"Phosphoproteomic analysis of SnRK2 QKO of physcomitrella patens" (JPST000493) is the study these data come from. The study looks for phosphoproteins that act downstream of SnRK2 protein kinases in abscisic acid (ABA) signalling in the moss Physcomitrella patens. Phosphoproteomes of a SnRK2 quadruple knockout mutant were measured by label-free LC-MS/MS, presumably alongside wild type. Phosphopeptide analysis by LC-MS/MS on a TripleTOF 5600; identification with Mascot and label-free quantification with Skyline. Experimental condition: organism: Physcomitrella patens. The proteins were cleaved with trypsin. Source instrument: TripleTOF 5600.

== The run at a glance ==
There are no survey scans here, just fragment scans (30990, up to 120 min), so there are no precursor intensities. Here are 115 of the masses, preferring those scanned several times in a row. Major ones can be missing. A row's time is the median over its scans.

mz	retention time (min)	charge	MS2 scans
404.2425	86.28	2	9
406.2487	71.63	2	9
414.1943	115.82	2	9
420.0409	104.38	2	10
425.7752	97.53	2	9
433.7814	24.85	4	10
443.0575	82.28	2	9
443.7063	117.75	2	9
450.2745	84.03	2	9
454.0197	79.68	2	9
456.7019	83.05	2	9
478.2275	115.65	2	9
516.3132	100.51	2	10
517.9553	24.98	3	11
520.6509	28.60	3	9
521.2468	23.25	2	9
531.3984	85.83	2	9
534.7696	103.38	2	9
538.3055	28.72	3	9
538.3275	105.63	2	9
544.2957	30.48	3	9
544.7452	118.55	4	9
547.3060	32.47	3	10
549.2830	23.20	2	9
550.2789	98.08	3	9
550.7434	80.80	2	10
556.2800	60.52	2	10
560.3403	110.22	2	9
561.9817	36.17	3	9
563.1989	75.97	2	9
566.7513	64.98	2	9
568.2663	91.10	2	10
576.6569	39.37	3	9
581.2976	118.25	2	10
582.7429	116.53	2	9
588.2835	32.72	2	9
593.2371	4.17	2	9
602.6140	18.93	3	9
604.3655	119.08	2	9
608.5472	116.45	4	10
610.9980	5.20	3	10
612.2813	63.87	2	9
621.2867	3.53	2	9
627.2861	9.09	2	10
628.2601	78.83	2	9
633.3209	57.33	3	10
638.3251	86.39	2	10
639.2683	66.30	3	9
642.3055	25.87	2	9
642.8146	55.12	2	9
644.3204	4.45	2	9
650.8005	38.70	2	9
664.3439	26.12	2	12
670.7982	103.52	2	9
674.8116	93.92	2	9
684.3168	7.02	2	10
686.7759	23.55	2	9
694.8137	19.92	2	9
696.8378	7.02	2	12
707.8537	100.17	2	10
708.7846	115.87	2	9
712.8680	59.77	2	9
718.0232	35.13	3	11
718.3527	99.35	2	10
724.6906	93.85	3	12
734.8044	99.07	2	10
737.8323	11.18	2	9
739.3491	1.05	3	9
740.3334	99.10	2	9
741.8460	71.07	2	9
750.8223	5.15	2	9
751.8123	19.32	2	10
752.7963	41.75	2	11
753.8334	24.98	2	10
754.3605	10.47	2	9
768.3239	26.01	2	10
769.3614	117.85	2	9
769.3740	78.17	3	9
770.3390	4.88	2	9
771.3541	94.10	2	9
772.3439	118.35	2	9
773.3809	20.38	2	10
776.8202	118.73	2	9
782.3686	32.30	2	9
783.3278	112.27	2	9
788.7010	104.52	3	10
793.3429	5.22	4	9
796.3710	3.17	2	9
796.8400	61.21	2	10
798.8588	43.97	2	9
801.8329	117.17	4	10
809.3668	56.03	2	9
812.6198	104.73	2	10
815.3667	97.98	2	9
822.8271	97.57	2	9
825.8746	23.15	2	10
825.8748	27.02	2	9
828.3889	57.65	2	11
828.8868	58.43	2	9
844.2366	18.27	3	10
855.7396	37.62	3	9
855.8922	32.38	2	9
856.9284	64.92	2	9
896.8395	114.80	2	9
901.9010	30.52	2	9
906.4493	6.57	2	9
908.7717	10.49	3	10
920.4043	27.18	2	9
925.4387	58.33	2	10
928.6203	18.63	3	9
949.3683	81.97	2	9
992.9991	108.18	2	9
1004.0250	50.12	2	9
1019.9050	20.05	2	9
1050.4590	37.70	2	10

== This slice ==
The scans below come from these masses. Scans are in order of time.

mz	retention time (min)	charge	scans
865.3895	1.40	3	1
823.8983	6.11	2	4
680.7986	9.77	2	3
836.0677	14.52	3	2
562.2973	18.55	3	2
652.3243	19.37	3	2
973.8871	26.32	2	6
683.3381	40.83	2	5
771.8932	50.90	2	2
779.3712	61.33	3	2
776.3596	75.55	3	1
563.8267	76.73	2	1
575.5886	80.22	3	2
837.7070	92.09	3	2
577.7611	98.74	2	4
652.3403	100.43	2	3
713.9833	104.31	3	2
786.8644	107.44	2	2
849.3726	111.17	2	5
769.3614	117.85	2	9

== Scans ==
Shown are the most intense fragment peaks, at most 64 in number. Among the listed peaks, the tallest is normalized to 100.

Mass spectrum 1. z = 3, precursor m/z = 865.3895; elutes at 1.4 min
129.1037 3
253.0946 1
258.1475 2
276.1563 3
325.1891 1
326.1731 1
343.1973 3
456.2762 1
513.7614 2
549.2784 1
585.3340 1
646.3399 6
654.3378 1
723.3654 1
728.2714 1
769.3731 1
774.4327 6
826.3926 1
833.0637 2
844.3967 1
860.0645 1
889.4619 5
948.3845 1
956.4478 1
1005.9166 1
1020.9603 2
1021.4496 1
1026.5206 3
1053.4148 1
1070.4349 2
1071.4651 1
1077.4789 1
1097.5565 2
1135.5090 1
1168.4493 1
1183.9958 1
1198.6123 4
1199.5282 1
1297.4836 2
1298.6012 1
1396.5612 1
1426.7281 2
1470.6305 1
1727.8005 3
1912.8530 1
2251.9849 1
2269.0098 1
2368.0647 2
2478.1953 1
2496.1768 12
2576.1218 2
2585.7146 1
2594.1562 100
Fragment ions:
276.16  y2 +EK
549.28  y5 +SSV
646.34  y6 +P
774.43  y7 +K
889.46  y8 +D
1026.52  y9 +H
513.76  y9(2+)
1097.56  y10 +A
1198.61  y11 +T
1426.73  y13 +EV
1727.80  y16 +GED
2251.98  y20
1184.00  y21(2+) +D
343.20  b3 +KVD
456.28  b4 +L
585.33  b5 +E
1053.41  b9
1168.45  b10 +D
1297.48  b11 +E
1396.56  b12 +V
129.10  y1-H2O
258.15  y2-H2O
956.45  y18-H3PO4(2+)
1020.96  y19-H3PO4(2+)
1077.48  y20-H3PO4(2+)
2269.01  y21-H3PO4
2368.06  y22-H3PO4
325.19  b3-H2O
326.17  b3-NH3
654.34  b6-H3PO4
769.37  b7-H3PO4
826.39  b8-H3PO4
1199.53  b11-H3PO4
1470.63  b14-H3PO4
2594.16  prec
Candidate: KVDLES(+79.97)DGEDEVTAHDKPSSVEK
Chance of being right: 0.99

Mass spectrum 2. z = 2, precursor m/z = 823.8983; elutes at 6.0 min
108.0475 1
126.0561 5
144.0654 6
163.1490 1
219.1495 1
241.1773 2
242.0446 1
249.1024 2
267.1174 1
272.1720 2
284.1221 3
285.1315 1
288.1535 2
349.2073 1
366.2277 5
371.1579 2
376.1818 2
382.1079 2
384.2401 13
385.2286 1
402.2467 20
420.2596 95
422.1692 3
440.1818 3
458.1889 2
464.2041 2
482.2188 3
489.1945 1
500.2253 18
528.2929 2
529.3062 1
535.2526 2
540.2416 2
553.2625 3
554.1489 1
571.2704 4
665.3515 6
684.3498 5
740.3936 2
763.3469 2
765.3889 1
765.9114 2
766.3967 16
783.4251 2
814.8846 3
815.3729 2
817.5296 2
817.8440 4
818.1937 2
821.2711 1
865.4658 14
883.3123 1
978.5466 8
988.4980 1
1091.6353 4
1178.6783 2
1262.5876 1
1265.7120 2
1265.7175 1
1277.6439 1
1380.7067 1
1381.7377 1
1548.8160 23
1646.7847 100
Fragment ions:
272.17  y2 +PR
528.29  y4 +QQ
665.35  y5 +H
766.40  y6 +T
865.47  y7 +V
978.55  y8 +L
1091.64  y9 +L
1178.68  y10 +S
1265.71  y11 +S
1380.71  y12 +D
740.39  y13(2+) +V
382.11  b3 +S(+79.97)VD
284.12  b3-H3PO4
371.16  b4-H3PO4
458.19  b5-H3PO4
571.27  b6-H3PO4
684.35  b7-H3PO4
783.43  b8-H3PO4
1277.64  b12-H3PO4
814.88  prec-H2O(2+)
815.37  prec-NH3(2+)
1646.78  prec
Candidate: S(+79.97)VDSSLLVTHQQPR
Chance of being right: 0.99

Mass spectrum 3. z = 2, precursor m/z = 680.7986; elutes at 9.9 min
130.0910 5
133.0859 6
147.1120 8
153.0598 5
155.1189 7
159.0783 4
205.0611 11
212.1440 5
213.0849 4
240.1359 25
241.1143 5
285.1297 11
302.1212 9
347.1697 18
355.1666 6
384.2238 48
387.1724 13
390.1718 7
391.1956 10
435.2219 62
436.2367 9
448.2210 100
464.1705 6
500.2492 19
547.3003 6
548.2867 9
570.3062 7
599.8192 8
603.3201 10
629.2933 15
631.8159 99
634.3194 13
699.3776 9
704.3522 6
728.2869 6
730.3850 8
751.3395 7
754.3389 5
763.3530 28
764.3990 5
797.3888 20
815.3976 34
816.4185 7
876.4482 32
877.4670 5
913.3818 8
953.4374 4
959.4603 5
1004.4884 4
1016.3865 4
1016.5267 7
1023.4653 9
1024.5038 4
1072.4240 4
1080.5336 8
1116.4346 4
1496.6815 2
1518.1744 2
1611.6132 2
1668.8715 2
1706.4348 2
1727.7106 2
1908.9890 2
Fragment ions:
147.11  y1 +K
448.22  y4 +PGM(+15.99)
547.30  y5 +V
634.32  y6 +S
763.35  y7 +E
876.45  y8 +I
1023.47  y9 +M(+15.99)
913.38  b8
384.22  y4-CH4SO
240.14  b3-H3PO4
387.17  b4-H3PO4
500.25  b5-H3PO4
629.29  b6-H3PO4
815.40  b8-H3PO4
631.82  prec-H3PO4(2+)
205.06  int(GM(+15.99))
Candidate: S(+79.97)IGM(+15.99)IESVPGM(+15.99)K
Chance of being right: 0.99

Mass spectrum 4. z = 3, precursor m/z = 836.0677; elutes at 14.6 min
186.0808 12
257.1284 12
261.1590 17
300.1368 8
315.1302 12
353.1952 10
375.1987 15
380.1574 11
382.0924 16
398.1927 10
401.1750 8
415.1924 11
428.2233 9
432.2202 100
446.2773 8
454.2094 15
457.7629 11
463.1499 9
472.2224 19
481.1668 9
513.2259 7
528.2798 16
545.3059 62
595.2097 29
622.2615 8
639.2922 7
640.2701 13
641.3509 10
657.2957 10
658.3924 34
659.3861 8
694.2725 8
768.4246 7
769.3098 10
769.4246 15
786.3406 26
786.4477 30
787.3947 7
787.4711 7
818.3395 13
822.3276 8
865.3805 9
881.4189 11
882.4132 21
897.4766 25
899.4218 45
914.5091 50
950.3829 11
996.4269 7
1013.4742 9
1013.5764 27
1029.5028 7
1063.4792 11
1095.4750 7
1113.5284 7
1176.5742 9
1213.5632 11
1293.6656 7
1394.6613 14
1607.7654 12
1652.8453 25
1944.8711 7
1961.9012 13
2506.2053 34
Fragment ions:
261.16  y2 +NK
375.20  y3 +N
432.22  y4 +G
545.31  y5 +L
658.39  y6 +L
786.45  y7 +Q
914.51  y8 +Q
457.76  y8(2+)
1013.58  y9 +V
1394.66  y12 +TC(+47.98)E
1607.77  y14 +NV
401.18  b4
472.22  b5 +A
657.30  b7 +GQ
786.34  b8 +E
899.42  b9 +I
1013.47  b10 +N
1961.90  b18
415.19  y4-NH3
528.28  y5-NH3
769.42  y7-NH3
897.48  y8-NH3
454.21  b5-H2O
639.29  b7-H2O
640.27  b7-NH3
769.31  b8-NH3
881.42  b9-H2O
996.43  b10-NH3
1944.87  b18-NH3
2506.21  prec
315.13  int(GQE)
382.09  int(TC(+47.98)E)
Candidate: GQNTAGQEINVTC(+47.98)EVQQLLGNNK
Chance of being right: 0.85
Other candidates: something unlisted - 0.15

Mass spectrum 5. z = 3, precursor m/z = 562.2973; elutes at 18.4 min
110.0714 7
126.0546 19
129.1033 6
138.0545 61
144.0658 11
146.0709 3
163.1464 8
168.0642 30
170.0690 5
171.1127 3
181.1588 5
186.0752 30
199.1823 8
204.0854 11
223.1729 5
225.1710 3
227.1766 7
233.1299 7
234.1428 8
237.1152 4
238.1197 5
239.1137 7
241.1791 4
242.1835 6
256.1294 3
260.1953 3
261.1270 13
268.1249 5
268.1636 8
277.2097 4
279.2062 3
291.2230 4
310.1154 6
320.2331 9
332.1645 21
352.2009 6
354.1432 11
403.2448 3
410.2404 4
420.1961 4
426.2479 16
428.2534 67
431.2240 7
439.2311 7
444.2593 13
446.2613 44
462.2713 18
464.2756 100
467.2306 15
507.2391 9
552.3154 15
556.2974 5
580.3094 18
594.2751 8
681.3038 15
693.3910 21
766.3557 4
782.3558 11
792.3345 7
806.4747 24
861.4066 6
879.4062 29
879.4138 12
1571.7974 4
Fragment ions:
234.14  y2 +SK
507.24  y5 +SGE
594.28  y6 +S
681.30  y7 +S
782.36  y8 +T
879.41  y9 +P
1571.80  y15
227.18  b2 +LL
580.31  b5 +DTH
693.39  b6 +L
806.47  b7 +I
129.10  y1-H2O
861.41  y9-H2O
199.18  a2
552.32  a5
556.30  prec-H2O(3+)
352.20  int(THL)
354.14  int(DTH)
110.07  imm. H
Candidate: LLDTHLIPTSSSGESK
Chance of being right: 0.99

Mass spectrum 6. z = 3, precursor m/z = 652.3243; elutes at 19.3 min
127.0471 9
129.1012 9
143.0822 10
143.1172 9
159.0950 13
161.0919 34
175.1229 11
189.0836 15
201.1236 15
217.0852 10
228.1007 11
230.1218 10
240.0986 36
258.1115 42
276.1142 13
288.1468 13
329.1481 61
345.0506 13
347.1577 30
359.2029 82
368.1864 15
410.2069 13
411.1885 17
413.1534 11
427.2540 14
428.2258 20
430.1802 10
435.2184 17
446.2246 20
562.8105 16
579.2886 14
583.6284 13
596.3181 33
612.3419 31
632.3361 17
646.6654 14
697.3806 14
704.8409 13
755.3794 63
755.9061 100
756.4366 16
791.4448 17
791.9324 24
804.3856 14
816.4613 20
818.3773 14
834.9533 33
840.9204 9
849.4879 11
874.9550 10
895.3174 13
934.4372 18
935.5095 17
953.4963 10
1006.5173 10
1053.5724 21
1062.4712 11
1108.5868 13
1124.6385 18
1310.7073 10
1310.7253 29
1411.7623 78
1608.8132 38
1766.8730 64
Fragment ions:
359.20  y3 +PSR
704.84  y13(2+)
755.38  y14(2+) +T
1608.81  y15 +V
1766.87  y17 +SA
189.08  b2 +TS
276.11  b3 +S
347.16  b4 +A
446.22  b5 +V
428.23  y4-H3PO4
596.32  y6-H3PO4
1124.64  y11-H3PO4
562.81  y11-H3PO4(2+)
612.34  y12-H3PO4(2+)
1310.73  y13-H3PO4
755.91  y15-H3PO4(2+)
791.44  y16-H3PO4(2+)
834.95  y17-H3PO4(2+)
874.96  y17-H2O(2+)
258.11  b3-H2O
329.15  b4-H2O
1411.76  b15-H2O
161.09  a2
201.12  int(VT)
Candidate: TSSAVTSVTASLRPAS(+79.97)PSR
Chance of being right: 0.98

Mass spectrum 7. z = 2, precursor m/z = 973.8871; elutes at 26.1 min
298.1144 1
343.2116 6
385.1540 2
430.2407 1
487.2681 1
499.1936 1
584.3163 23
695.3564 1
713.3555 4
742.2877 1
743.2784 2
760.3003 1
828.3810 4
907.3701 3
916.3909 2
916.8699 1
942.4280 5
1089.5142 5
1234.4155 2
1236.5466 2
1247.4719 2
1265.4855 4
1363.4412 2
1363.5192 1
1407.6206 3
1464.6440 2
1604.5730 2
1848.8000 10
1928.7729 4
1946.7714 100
Fragment ions:
343.21  y3 +PAR
430.24  y4 +S
487.27  y5 +G
584.32  y6 +P
713.36  y7 +E
828.38  y8 +D
942.43  y9 +N
1089.51  y10 +F
1236.55  y11 +F
1407.62  y13 +GN
1464.64  y14 +G
916.87  y18(2+)
1234.42  b13
1363.44  b14 +E
1604.57  b17 +PGS
695.36  y7-H2O
298.11  b5-H3PO4
385.15  b6-H3PO4
499.19  b8-H3PO4
760.30  b10-H3PO4
907.37  b11-H3PO4
1265.49  b14-H3PO4
1946.77  prec
Candidate: GGS(+79.97)GGSGGNFFNDEPGSPAR
Chance of being right: 0.70
Other candidates: GGSGGS(+79.97)GGNFFNDEPGSPAR - 0.30
The doubt is over which residue is modified.

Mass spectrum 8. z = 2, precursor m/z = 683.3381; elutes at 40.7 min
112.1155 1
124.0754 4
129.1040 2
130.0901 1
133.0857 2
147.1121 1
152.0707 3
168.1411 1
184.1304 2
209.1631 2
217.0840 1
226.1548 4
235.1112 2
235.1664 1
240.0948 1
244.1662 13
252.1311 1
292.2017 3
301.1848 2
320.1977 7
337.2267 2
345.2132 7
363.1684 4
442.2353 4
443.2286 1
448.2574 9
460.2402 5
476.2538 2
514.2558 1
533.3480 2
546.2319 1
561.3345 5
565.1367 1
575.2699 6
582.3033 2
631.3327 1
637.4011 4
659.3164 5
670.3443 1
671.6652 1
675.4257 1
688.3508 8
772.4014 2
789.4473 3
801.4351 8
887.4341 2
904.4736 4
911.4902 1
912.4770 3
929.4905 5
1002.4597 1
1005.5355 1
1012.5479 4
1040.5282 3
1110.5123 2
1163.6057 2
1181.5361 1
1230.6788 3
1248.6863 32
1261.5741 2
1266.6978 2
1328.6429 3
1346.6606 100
Fragment ions:
147.11  y1 +K
244.17  y2 +P
301.18  y3 +G
448.26  y4 +F
675.43  y6 +KV
129.10  y1-H2O
226.15  y2-H2O
Candidate: VFT(+79.97)FDKVFGPK isolated at M+1
Chance of being right: 0.70
Other candidates: something unlisted - 0.30

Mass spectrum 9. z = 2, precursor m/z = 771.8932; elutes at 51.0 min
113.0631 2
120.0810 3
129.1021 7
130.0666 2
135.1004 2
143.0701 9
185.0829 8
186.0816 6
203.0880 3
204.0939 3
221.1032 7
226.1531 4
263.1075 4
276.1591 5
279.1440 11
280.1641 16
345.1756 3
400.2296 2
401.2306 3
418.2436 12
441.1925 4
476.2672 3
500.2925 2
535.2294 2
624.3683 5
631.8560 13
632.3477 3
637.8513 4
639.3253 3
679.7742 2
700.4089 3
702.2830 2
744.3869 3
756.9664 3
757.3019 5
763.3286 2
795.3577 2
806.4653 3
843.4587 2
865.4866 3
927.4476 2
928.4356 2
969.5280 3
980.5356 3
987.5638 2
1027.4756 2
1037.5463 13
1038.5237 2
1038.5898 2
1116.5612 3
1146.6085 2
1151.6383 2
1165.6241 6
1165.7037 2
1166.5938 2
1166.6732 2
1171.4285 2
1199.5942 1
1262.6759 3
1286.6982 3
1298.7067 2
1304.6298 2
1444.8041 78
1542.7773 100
Fragment ions:
276.16  y2 +EK
476.27  y4 +TV
639.33  y5 +Y
865.49  y7 +LL
980.54  y8 +D
1037.55  y9 +G
1165.62  y10 +K
1262.68  y11 +P
631.86  y11(2+)
129.10  y1-H2O
280.16  b3-H3PO4
806.47  b8-H3PO4
969.53  b9-H3PO4
1298.71  b12-H3PO4
1542.78  prec
Candidate: S(+79.97)LPKGDLLYTVEK
Chance of being right: 0.99

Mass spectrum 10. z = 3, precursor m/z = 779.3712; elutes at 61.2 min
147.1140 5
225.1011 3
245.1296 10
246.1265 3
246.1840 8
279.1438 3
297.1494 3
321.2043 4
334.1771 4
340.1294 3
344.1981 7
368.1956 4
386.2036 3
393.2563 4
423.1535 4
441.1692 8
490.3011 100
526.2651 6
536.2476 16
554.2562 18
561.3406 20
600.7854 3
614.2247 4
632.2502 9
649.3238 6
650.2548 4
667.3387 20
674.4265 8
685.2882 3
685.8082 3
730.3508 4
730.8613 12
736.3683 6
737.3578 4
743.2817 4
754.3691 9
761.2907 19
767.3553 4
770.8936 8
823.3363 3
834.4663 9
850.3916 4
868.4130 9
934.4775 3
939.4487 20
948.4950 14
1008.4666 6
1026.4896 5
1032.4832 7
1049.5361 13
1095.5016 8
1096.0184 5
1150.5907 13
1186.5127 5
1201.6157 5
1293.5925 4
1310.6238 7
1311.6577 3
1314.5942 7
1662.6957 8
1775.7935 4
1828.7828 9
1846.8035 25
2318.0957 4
Fragment ions:
147.11  y1 +K
246.18  y2 +V
393.26  y3 +F
490.30  y4 +P
561.34  y5 +A
674.43  y6 +L
834.47  y7 +C(+57.02)
948.50  y8 +N
1049.54  y9 +T
1150.59  y10 +T
1310.62  y11 +C(+57.02)
225.10  b2 +HS
340.13  b3 +D
441.17  b4 +T
554.26  b5 +I
667.34  b6 +I
334.18  b6(2+)
754.37  b7 +S
868.41  b8 +N
939.45  b9 +A
1026.49  b10 +S
1186.51  b11 +C(+57.02)
1662.70  b15
1775.79  b16 +L
1846.80  b17 +A
1095.50  b20(2+) +PFV
1293.59  y11-NH3
536.25  b5-H2O
649.32  b6-H2O
736.37  b7-H2O
850.39  b8-H2O
1008.47  b10-H2O
685.81  b13-H2O(2+)
823.34  b15-NH3(2+)
1828.78  b17-H2O
526.27  a5
245.13  int(PF)
344.20  int(PFV)
386.20  int(ISNA)
Candidate: HSDTIISNASC(+57.02)TTNC(+57.02)LAPFVK
Chance of being right: 0.99

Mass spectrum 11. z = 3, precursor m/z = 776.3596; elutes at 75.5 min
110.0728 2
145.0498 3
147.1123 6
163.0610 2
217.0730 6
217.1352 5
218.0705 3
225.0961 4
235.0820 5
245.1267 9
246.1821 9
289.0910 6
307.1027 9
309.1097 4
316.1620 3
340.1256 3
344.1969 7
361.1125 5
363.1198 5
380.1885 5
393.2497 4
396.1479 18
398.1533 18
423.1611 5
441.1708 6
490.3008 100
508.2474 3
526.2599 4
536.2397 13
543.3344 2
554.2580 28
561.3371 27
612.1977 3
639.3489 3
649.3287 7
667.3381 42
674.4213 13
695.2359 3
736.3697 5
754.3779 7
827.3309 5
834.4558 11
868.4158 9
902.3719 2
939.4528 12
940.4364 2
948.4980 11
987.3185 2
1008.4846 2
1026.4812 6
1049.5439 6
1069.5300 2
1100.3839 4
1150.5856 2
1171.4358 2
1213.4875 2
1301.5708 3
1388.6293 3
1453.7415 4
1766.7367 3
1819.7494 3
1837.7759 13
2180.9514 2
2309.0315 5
Compared with scan 10, this peptide measures about 9.03 Da lighter. Recurring here: scan 10's y3, y4, y5, y6, y7, y8, y9 and y10. Moved by the same mass: that scan's b16 to 1766.74, b17 to 1837.78, y11 to 1301.57.
Fragment ions:
147.11  y1 +K
246.18  y2 +V
393.25  y3 +F
490.30  y4 +P
561.34  y5 +A
674.42  y6 +L
834.46  y7 +C(+57.02)
948.50  y8 +N
1049.54  y9 +T
1150.59  y10 +T
1301.57  y11 +C(+47.98)
1388.63  y12 +S
225.10  b2 +HS
340.13  b3 +D
441.17  b4 +T
554.26  b5 +I
667.34  b6 +I
754.38  b7 +S
868.42  b8 +N
939.45  b9 +A
1026.48  b10 +S
827.33  b15(2+)
1766.74  b16 +L
1837.78  b17 +A
2180.95  b20 +PFV
423.16  b4-H2O
536.24  b5-H2O
649.33  b6-H2O
736.37  b7-H2O
1008.48  b10-H2O
1819.75  b17-H2O
526.26  a5
639.35  a6
217.14  int(PF-CO)
245.13  int(PF)
344.20  int(PFV)
110.07  imm. H
Candidate: HSDTIISNASC(+47.98)TTNC(+57.02)LAPFVK
Chance of being right: 0.90

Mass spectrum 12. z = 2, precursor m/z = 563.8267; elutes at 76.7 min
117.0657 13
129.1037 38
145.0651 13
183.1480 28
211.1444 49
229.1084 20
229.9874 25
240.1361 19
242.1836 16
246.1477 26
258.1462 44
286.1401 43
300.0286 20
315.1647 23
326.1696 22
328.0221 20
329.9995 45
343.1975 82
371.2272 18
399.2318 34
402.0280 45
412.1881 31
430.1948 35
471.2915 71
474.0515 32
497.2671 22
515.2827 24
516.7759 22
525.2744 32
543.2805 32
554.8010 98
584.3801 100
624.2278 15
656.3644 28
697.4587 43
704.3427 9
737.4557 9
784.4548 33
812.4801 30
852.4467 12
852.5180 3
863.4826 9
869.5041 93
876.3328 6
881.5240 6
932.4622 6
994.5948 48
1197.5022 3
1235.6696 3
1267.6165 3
Fragment ions:
246.15  y2 +LN
343.20  y3 +P
471.29  y4 +K
584.38  y5 +L
697.46  y6 +I
812.48  y7 +D
869.50  y8 +G
258.15  b3 +SGL
315.16  b4 +G
430.19  b5 +D
543.28  b6 +I
656.36  b7 +L
784.45  b8 +K
881.52  b9 +P
994.59  b10 +L
326.17  y3-NH3
240.14  b3-H2O
412.19  b5-H2O
525.27  b6-H2O
863.48  b9-H2O
117.07  a2
515.28  a6
183.15  int(PL-CO)
211.14  int(PL)
286.14  int(LGD)
Candidate: SGLGDILKPLN
Chance of being right: 0.99

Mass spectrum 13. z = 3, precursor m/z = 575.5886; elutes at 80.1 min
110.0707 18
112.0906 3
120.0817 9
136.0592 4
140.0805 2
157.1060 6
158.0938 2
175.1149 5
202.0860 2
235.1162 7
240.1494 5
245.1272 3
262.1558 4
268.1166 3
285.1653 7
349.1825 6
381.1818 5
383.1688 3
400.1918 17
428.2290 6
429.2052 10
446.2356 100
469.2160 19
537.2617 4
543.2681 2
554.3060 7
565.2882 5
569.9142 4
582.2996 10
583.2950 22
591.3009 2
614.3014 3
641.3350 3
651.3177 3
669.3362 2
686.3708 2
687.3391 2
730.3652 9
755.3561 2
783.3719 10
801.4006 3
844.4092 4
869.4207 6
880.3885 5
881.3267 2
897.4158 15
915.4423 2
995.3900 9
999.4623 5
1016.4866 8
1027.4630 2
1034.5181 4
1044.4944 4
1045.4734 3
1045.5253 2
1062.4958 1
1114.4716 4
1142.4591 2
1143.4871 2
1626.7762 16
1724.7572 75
Fragment ions:
262.16  y2 +SR
349.18  y3 +S
446.24  y4 +P
583.30  y5 +H
730.37  y6 +F
844.41  y7 +N
1045.47  y9 +SN
285.17  b2 +RQ
400.19  b3 +D
995.39  b8
1142.46  b9 +F
158.09  y1-NH3
245.13  y2-NH3
428.23  y4-H2O
429.21  y4-NH3
565.29  y5-H2O
1027.46  y9-H2O
614.30  y11-H3PO4(2+)
383.17  b3-NH3
469.22  b4-H3PO4
582.30  b5-H3PO4
669.34  b6-H3PO4
783.37  b7-H3PO4
897.42  b8-H3PO4
1044.49  b9-H3PO4
1114.47  a9
569.91  prec-NH3(3+)
1724.76  prec
235.12  int(HP)
110.07  imm. H
120.08  imm. F
Candidate: RQDS(+79.97)LSNNFHPSSR
Chance of being right: 0.95

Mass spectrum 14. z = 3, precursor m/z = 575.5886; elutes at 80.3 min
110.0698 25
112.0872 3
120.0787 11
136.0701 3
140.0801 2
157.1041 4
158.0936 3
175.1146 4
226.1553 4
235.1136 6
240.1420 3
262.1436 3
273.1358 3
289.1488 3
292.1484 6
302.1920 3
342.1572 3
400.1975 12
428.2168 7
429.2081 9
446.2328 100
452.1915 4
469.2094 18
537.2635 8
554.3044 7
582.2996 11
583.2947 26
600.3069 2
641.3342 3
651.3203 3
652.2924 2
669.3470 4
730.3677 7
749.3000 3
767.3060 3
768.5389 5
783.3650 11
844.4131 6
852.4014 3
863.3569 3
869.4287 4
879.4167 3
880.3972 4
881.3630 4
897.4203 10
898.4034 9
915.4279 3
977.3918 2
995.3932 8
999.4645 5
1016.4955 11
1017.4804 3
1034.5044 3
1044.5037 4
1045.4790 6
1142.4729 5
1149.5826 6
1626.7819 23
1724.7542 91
Same precursor as scan 13 and at about the same time. The peaks in common include scan 13's b3, b8, b9, y4, y5, y6, y7 and y9.
Fragment ions:
446.23  y4
583.29  y5 +H
292.15  y5(2+)
730.37  y6 +F
844.41  y7 +N
1045.48  y9 +SN
400.20  b3 +RQD
767.31  b6 +S(+79.97)LS
881.36  b7 +N
995.39  b8 +N
1142.47  b9 +F
158.09  y1-NH3
428.22  y4-H2O
429.21  y4-NH3
469.21  b4-H3PO4
235.11  b4-H3PO4(2+)
582.30  b5-H3PO4
749.30  b6-H2O
783.37  b7-H3PO4
863.36  b7-H2O
897.42  b8-H3PO4
977.39  b8-H2O
1044.50  b9-H3PO4
1724.75  prec
110.07  imm. H
112.09  imm. R-NH3
120.08  imm. F
Candidate: RQDS(+79.97)LSNNFHPSSR
Chance of being right: 0.98

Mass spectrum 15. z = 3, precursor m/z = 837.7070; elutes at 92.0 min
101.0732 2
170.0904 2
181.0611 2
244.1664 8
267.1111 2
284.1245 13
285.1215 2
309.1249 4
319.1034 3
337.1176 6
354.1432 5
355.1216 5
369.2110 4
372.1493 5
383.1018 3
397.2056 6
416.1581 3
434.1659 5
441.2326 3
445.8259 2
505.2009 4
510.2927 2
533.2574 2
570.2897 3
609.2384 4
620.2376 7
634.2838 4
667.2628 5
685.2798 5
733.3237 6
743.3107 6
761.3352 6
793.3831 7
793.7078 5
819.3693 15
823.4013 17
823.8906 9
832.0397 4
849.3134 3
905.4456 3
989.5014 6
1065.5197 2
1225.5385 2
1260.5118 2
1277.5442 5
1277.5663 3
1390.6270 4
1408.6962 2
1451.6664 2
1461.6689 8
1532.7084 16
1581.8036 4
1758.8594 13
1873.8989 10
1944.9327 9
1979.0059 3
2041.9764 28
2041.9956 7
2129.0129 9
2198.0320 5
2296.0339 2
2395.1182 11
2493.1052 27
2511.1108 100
Fragment ions:
244.17  y2 +PK
634.28  y5 +EM(+15.99)N
1277.54  y10
1390.63  y11 +I
1461.67  y12 +A
1532.71  y13 +A
823.40  y14(2+) +L
1758.86  y15 +L
1873.90  y16 +D
1944.93  y17 +A
2041.98  y18 +P
2129.01  y19 +S
2296.03  y20 +S(+79.97)
383.10  b3 +QSS(+79.97)
570.29  y5-CH4SO
1260.51  y10-NH3
2198.03  y20-H3PO4
285.12  b3-H3PO4
372.15  b4-H3PO4
849.31  b8-NH3
832.04  prec-NH3(3+)
2511.11  prec
284.12  int(PAD)
397.21  int(PADL)
510.29  int(PADLL)
Candidate: QSS(+79.97)SPADLLAAINEREDEM(+15.99)NPK
Chance of being right: 0.40
Other candidates: QSSS(+79.97)PADLLAAINEREDEM(+15.99)NPK - 0.30; QS(+79.97)SSPADLLAAINEREDEM(+15.99)NPK - 0.25
The doubt is over which residue is modified.

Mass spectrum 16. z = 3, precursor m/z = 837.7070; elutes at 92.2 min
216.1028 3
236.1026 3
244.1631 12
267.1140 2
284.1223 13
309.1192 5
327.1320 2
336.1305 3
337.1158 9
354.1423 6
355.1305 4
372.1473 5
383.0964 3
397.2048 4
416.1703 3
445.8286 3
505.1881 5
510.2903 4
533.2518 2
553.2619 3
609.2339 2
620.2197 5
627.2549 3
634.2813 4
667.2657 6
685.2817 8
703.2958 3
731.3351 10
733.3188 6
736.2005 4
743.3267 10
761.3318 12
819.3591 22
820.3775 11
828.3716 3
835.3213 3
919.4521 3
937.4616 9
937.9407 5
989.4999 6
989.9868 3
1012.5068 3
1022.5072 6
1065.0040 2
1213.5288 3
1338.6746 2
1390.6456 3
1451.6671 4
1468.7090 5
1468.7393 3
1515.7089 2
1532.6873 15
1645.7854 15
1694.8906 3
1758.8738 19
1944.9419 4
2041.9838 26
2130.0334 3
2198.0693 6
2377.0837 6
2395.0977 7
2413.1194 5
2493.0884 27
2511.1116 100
Fragment ions:
244.16  y2 +PK
634.28  y5 +EM(+15.99)N
1390.65  y11
731.34  y12(2+) +A
1532.69  y13 +A
1645.79  y14 +L
1758.87  y15 +L
937.46  y16(2+) +D
1944.94  y17 +A
2041.98  y18 +P
1065.00  y19(2+) +S
383.10  b3 +QSS(+79.97)
1468.71  y13-CH4SO
1012.51  y18-H2O(2+)
2198.07  y20-H3PO4
372.15  b4-H3PO4
620.22  b6-H2O
2511.11  prec
284.12  int(PAD)
397.20  int(PADL)
510.29  int(PADLL)
Candidate: QSS(+79.97)SPADLLAAINEREDEM(+15.99)NPK
Chance of being right: 0.60
Other candidates: QS(+79.97)SSPADLLAAINEREDEM(+15.99)NPK - 0.25; QSSS(+79.97)PADLLAAINEREDEM(+15.99)NPK - 0.10
The doubt is over which residue is modified.

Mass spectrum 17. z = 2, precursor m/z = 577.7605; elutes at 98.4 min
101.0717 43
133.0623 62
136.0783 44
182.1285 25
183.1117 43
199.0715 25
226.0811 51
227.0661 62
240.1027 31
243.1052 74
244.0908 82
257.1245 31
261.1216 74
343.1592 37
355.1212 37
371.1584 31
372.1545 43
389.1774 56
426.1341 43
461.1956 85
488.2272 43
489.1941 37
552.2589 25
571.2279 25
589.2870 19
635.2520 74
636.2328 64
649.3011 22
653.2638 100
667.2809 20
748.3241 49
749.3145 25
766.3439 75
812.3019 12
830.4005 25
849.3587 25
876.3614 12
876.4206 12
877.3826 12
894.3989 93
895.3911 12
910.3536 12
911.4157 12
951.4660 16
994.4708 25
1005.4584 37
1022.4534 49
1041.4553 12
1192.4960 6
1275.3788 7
Fragment ions:
133.06  y1 +N
261.12  y2 +Q
389.18  y3 +Q
649.30  y5 +M(+15.99)I
343.16  b3 +QVD
653.26  b5 +YM(+15.99)
766.34  b6 +I
894.40  b7 +Q
1022.45  b8 +Q
244.09  y2-NH3
372.15  y3-NH3
910.35  y7-NH3
489.19  b4-NH3
635.25  b5-H2O
636.23  b5-NH3
748.32  b6-H2O
749.31  b6-NH3
830.40  b7-CH4SO
877.38  b7-NH3
101.07  a1
994.47  a8
257.12  int(QQ)
426.13  int(DYM(+15.99))
136.08  imm. Y
Candidate: QVDYM(+15.99)IQQN
Chance of being right: 0.99

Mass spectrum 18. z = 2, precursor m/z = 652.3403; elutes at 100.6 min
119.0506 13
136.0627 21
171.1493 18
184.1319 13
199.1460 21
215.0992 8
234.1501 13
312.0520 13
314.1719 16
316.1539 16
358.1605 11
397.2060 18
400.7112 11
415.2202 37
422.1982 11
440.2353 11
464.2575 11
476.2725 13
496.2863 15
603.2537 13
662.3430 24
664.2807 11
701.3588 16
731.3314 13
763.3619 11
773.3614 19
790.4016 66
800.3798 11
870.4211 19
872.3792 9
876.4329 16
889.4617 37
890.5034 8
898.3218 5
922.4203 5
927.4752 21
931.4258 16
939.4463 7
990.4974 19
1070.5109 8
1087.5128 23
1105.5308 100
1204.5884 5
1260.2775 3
Fragment ions:
476.27  y4
662.34  y6 +AD
790.40  y7 +Q
889.46  y8 +V
990.50  y9 +T
1105.53  y10 +D
1204.59  y11 +V
199.15  b2 +VV
314.17  b3 +D
415.22  b4 +T
773.36  y7-NH3
1087.51  y10-H2O
397.21  b4-H2O
496.29  b5-H2O
939.45  b9-H2O
171.15  a2
316.15  int(VDT)
358.16  int(DEL)
Candidate: VVDTVQADELSK
Chance of being right: 0.99

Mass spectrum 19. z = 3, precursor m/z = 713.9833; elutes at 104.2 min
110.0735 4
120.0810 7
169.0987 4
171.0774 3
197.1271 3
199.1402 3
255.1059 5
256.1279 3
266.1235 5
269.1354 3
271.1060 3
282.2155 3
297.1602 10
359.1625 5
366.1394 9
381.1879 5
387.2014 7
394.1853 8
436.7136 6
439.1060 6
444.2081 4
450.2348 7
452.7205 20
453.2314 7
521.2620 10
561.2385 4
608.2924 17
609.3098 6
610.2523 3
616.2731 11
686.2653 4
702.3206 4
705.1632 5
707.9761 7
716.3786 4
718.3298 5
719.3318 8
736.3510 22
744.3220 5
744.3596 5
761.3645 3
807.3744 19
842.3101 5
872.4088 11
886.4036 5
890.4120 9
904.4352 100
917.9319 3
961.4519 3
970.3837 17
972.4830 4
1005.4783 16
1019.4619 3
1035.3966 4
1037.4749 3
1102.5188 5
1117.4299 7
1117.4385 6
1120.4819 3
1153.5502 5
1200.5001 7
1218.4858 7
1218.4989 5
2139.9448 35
Fragment ions:
521.26  y5
608.29  y6 +S
736.35  y7 +Q
807.37  y8 +A
904.44  y9 +P
452.72  y9(2+)
1005.48  y10 +T
718.33  y7-H2O
719.33  y7-NH3
444.21  y9-NH3(2+)
842.31  b7-H2O
890.41  b8-H3PO4
970.38  b8-H2O
1037.47  b9-H3PO4
1117.44  b9-H2O
1218.50  b10-H2O
610.25  b10-NH3(2+)
761.36  b14-H3PO4(2+)
707.98  prec-H2O(3+)
169.10  int(PA)
266.12  int(HQ)
394.19  int(HQQ)
110.07  imm. H
120.08  imm. F
Candidate: EGS(+79.97)QLHQQFTPAQSASSEK
Chance of being right: 0.90

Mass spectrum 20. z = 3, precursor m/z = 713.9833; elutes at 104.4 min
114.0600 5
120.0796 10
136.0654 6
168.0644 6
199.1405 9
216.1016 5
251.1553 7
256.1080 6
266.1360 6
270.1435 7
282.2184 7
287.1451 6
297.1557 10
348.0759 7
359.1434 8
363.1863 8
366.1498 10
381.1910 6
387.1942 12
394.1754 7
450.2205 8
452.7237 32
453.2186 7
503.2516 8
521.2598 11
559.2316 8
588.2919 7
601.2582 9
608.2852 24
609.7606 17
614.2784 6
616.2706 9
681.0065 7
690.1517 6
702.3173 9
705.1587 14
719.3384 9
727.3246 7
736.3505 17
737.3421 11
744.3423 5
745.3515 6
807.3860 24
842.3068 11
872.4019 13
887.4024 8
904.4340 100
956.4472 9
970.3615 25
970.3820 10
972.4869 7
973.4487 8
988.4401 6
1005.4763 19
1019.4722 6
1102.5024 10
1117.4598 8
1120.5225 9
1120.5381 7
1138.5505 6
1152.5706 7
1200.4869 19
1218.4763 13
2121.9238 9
Same precursor as scan 19 and at about the same time. Shared peaks include scan 19's y5, y6, y7, y8, y9, y9(2+) and y10.
Fragment ions:
363.19  y3 +SEK
450.22  y4 +S
521.26  y5 +A
608.29  y6 +S
736.35  y7 +Q
807.39  y8 +A
904.43  y9 +P
452.72  y9(2+)
1005.48  y10 +T
503.25  y10(2+)
1152.57  y11 +F
887.40  y9-NH3
988.44  y10-NH3
842.31  b7-H2O
970.38  b8-H2O
1117.46  b9-H2O
559.23  b9-H2O(2+)
1218.48  b10-H2O
609.76  b10-H2O(2+)
270.14  int(TPA)
297.16  int(PAQ)
120.08  imm. F
Candidate: EGS(+79.97)QLHQQFTPAQSASSEK
Chance of being right: 0.99

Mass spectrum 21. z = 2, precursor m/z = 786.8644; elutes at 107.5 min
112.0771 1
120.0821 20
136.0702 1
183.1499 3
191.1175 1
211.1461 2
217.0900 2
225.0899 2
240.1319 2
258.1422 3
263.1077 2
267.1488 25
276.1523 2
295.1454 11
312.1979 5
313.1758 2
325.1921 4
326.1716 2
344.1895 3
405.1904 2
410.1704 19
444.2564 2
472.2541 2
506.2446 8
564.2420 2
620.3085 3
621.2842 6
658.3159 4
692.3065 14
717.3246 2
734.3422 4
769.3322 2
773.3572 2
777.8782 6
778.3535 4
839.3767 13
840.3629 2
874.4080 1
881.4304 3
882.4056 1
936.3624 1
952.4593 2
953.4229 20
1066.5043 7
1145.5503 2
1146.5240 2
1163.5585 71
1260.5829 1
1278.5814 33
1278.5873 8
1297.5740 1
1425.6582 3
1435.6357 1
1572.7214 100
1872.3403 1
Fragment ions:
276.15  y2 +EK
405.19  y3 +E
506.24  y4 +T
692.31  y6 +AD
839.38  y7 +F
953.42  y8 +N
1066.50  y9 +L
1163.56  y10 +P
1278.59  y11 +D
1425.66  y12 +F
295.15  b2 +FF
410.17  b3 +D
620.31  b5 +PL
734.34  b6 +N
881.43  b7 +F
952.46  b8 +A
1297.57  b11 +DTE
258.14  y2-H2O
1145.55  y10-H2O
1146.52  y10-NH3
1260.58  y11-H2O
717.32  b6-NH3
267.15  a2
778.35  prec-NH3(2+)
1572.72  prec
183.15  int(PL-CO)
211.15  int(PL)
326.17  int(DPL)
472.25  int(PLNF)
658.32  int(PLNFAD)
120.08  imm. F
Candidate: FFDPLNFADTEEK
Chance of being right: 0.99

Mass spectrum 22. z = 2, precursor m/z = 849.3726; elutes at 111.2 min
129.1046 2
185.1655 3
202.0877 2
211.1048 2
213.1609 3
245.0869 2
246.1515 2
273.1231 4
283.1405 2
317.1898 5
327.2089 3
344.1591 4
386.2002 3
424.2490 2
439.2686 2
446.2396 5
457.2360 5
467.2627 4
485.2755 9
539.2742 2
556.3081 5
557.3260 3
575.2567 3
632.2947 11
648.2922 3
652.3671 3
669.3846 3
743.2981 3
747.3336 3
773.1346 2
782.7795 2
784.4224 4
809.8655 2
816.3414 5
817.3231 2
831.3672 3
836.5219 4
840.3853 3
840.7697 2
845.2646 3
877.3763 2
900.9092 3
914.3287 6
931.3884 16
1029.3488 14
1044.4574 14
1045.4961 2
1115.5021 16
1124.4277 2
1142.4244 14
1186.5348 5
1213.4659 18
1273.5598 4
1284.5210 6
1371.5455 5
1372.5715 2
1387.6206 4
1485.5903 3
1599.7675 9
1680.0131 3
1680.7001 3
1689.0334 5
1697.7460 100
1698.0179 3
Fragment ions:
246.15  y2 +AR
317.19  y3 +A
446.24  y4 +E
632.29  y6 +GE
747.33  y7 +D
914.33  y8 +S(+79.97)
1029.35  y9 +D
1142.42  y10 +L
1213.47  y11 +A
1284.52  y12 +A
1371.55  y13 +S
1485.59  y14 +N
743.30  y14(2+)
213.16  b2 +LV
327.21  b3 +N
485.28  b5 +SA
556.31  b6 +A
669.38  b7 +L
784.42  b8 +D
816.34  y8-H3PO4
931.39  y9-H3PO4
1044.46  y10-H3PO4
1124.43  y10-H2O
1115.50  y11-H3PO4
1186.53  y12-H3PO4
1273.56  y13-H3PO4
1387.62  y14-H3PO4
467.26  b5-H2O
539.27  b6-NH3
652.37  b7-NH3
185.17  a2
1697.75  prec
344.16  int(NSAA)
Candidate: LVNSAALDS(+79.97)DGEEAAR
Chance of being right: 0.99

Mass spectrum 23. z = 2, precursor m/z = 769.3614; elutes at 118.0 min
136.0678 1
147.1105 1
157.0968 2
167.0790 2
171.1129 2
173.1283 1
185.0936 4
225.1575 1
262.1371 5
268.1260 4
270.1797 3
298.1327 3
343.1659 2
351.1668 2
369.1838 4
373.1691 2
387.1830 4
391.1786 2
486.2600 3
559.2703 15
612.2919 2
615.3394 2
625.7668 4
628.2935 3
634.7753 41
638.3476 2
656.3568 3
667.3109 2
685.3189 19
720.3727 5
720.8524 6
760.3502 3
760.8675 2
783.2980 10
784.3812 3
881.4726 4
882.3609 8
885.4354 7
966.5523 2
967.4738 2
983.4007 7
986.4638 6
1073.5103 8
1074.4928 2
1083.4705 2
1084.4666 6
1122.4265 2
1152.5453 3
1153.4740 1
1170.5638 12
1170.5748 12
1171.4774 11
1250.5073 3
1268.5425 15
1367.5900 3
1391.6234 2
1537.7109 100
Fragment ions:
147.11  y1 +K
262.14  y2 +D
391.18  y3 +E
559.27  y5 +PA
783.30  y7 +GS(+79.97)
882.36  y8 +V
983.40  y9 +T
1084.47  y10 +T
1171.48  y11 +S
1268.54  y12 +P
634.78  y12(2+)
1367.59  y13 +V
171.11  b2 +LG
270.18  b3 +V
656.36  b7
1391.62  b14
373.17  y3-H2O
628.29  y6-H3PO4
685.32  y7-H3PO4
343.17  y7-H3PO4(2+)
784.38  y8-H3PO4
885.44  y9-H3PO4
986.46  y10-H3PO4
1073.51  y11-H3PO4
1153.47  y11-H2O
1170.56  y12-H3PO4
1250.51  y12-H2O
625.77  y12-H2O(2+)
638.35  b7-H2O
881.47  b10-H3PO4
720.37  prec-H3PO4(2+)
760.35  prec-H2O(2+)
1537.71  prec
157.10  int(GV)
387.18  int(PSTT)
Candidate: LGVPSTTVGS(+79.97)PAEDK
Chance of being right: 0.99

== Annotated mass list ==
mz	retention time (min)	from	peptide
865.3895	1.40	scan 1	KVDLES(+79.97)DGEDEVTAHDKPSSVEK
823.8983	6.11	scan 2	S(+79.97)VDSSLLVTHQQPR
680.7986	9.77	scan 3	S(+79.97)IGM(+15.99)IESVPGM(+15.99)K
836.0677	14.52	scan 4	GQNTAGQEINVTC(+47.98)EVQQLLGNNK
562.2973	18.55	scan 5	LLDTHLIPTSSSGESK
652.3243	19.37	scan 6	TSSAVTSVTASLRPAS(+79.97)PSR
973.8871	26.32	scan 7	GGS(+79.97)GGSGGNFFNDEPGSPAR (site uncertain)
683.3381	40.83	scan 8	VFT(+79.97)FDKVFGPK isolated at M+1 (uncertain)
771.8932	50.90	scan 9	S(+79.97)LPKGDLLYTVEK
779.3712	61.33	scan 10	HSDTIISNASC(+57.02)TTNC(+57.02)LAPFVK
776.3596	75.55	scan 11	HSDTIISNASC(+47.98)TTNC(+57.02)LAPFVK
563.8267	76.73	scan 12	SGLGDILKPLN
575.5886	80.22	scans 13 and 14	RQDS(+79.97)LSNNFHPSSR
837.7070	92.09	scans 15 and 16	QSS(+79.97)SPADLLAAINEREDEM(+15.99)NPK (site uncertain)
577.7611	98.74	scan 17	QVDYM(+15.99)IQQN
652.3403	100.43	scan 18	VVDTVQADELSK
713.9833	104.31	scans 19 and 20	EGS(+79.97)QLHQQFTPAQSASSEK
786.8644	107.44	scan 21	FFDPLNFADTEEK
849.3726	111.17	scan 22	LVNSAALDS(+79.97)DGEEAAR
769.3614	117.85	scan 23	LGVPSTTVGS(+79.97)PAEDK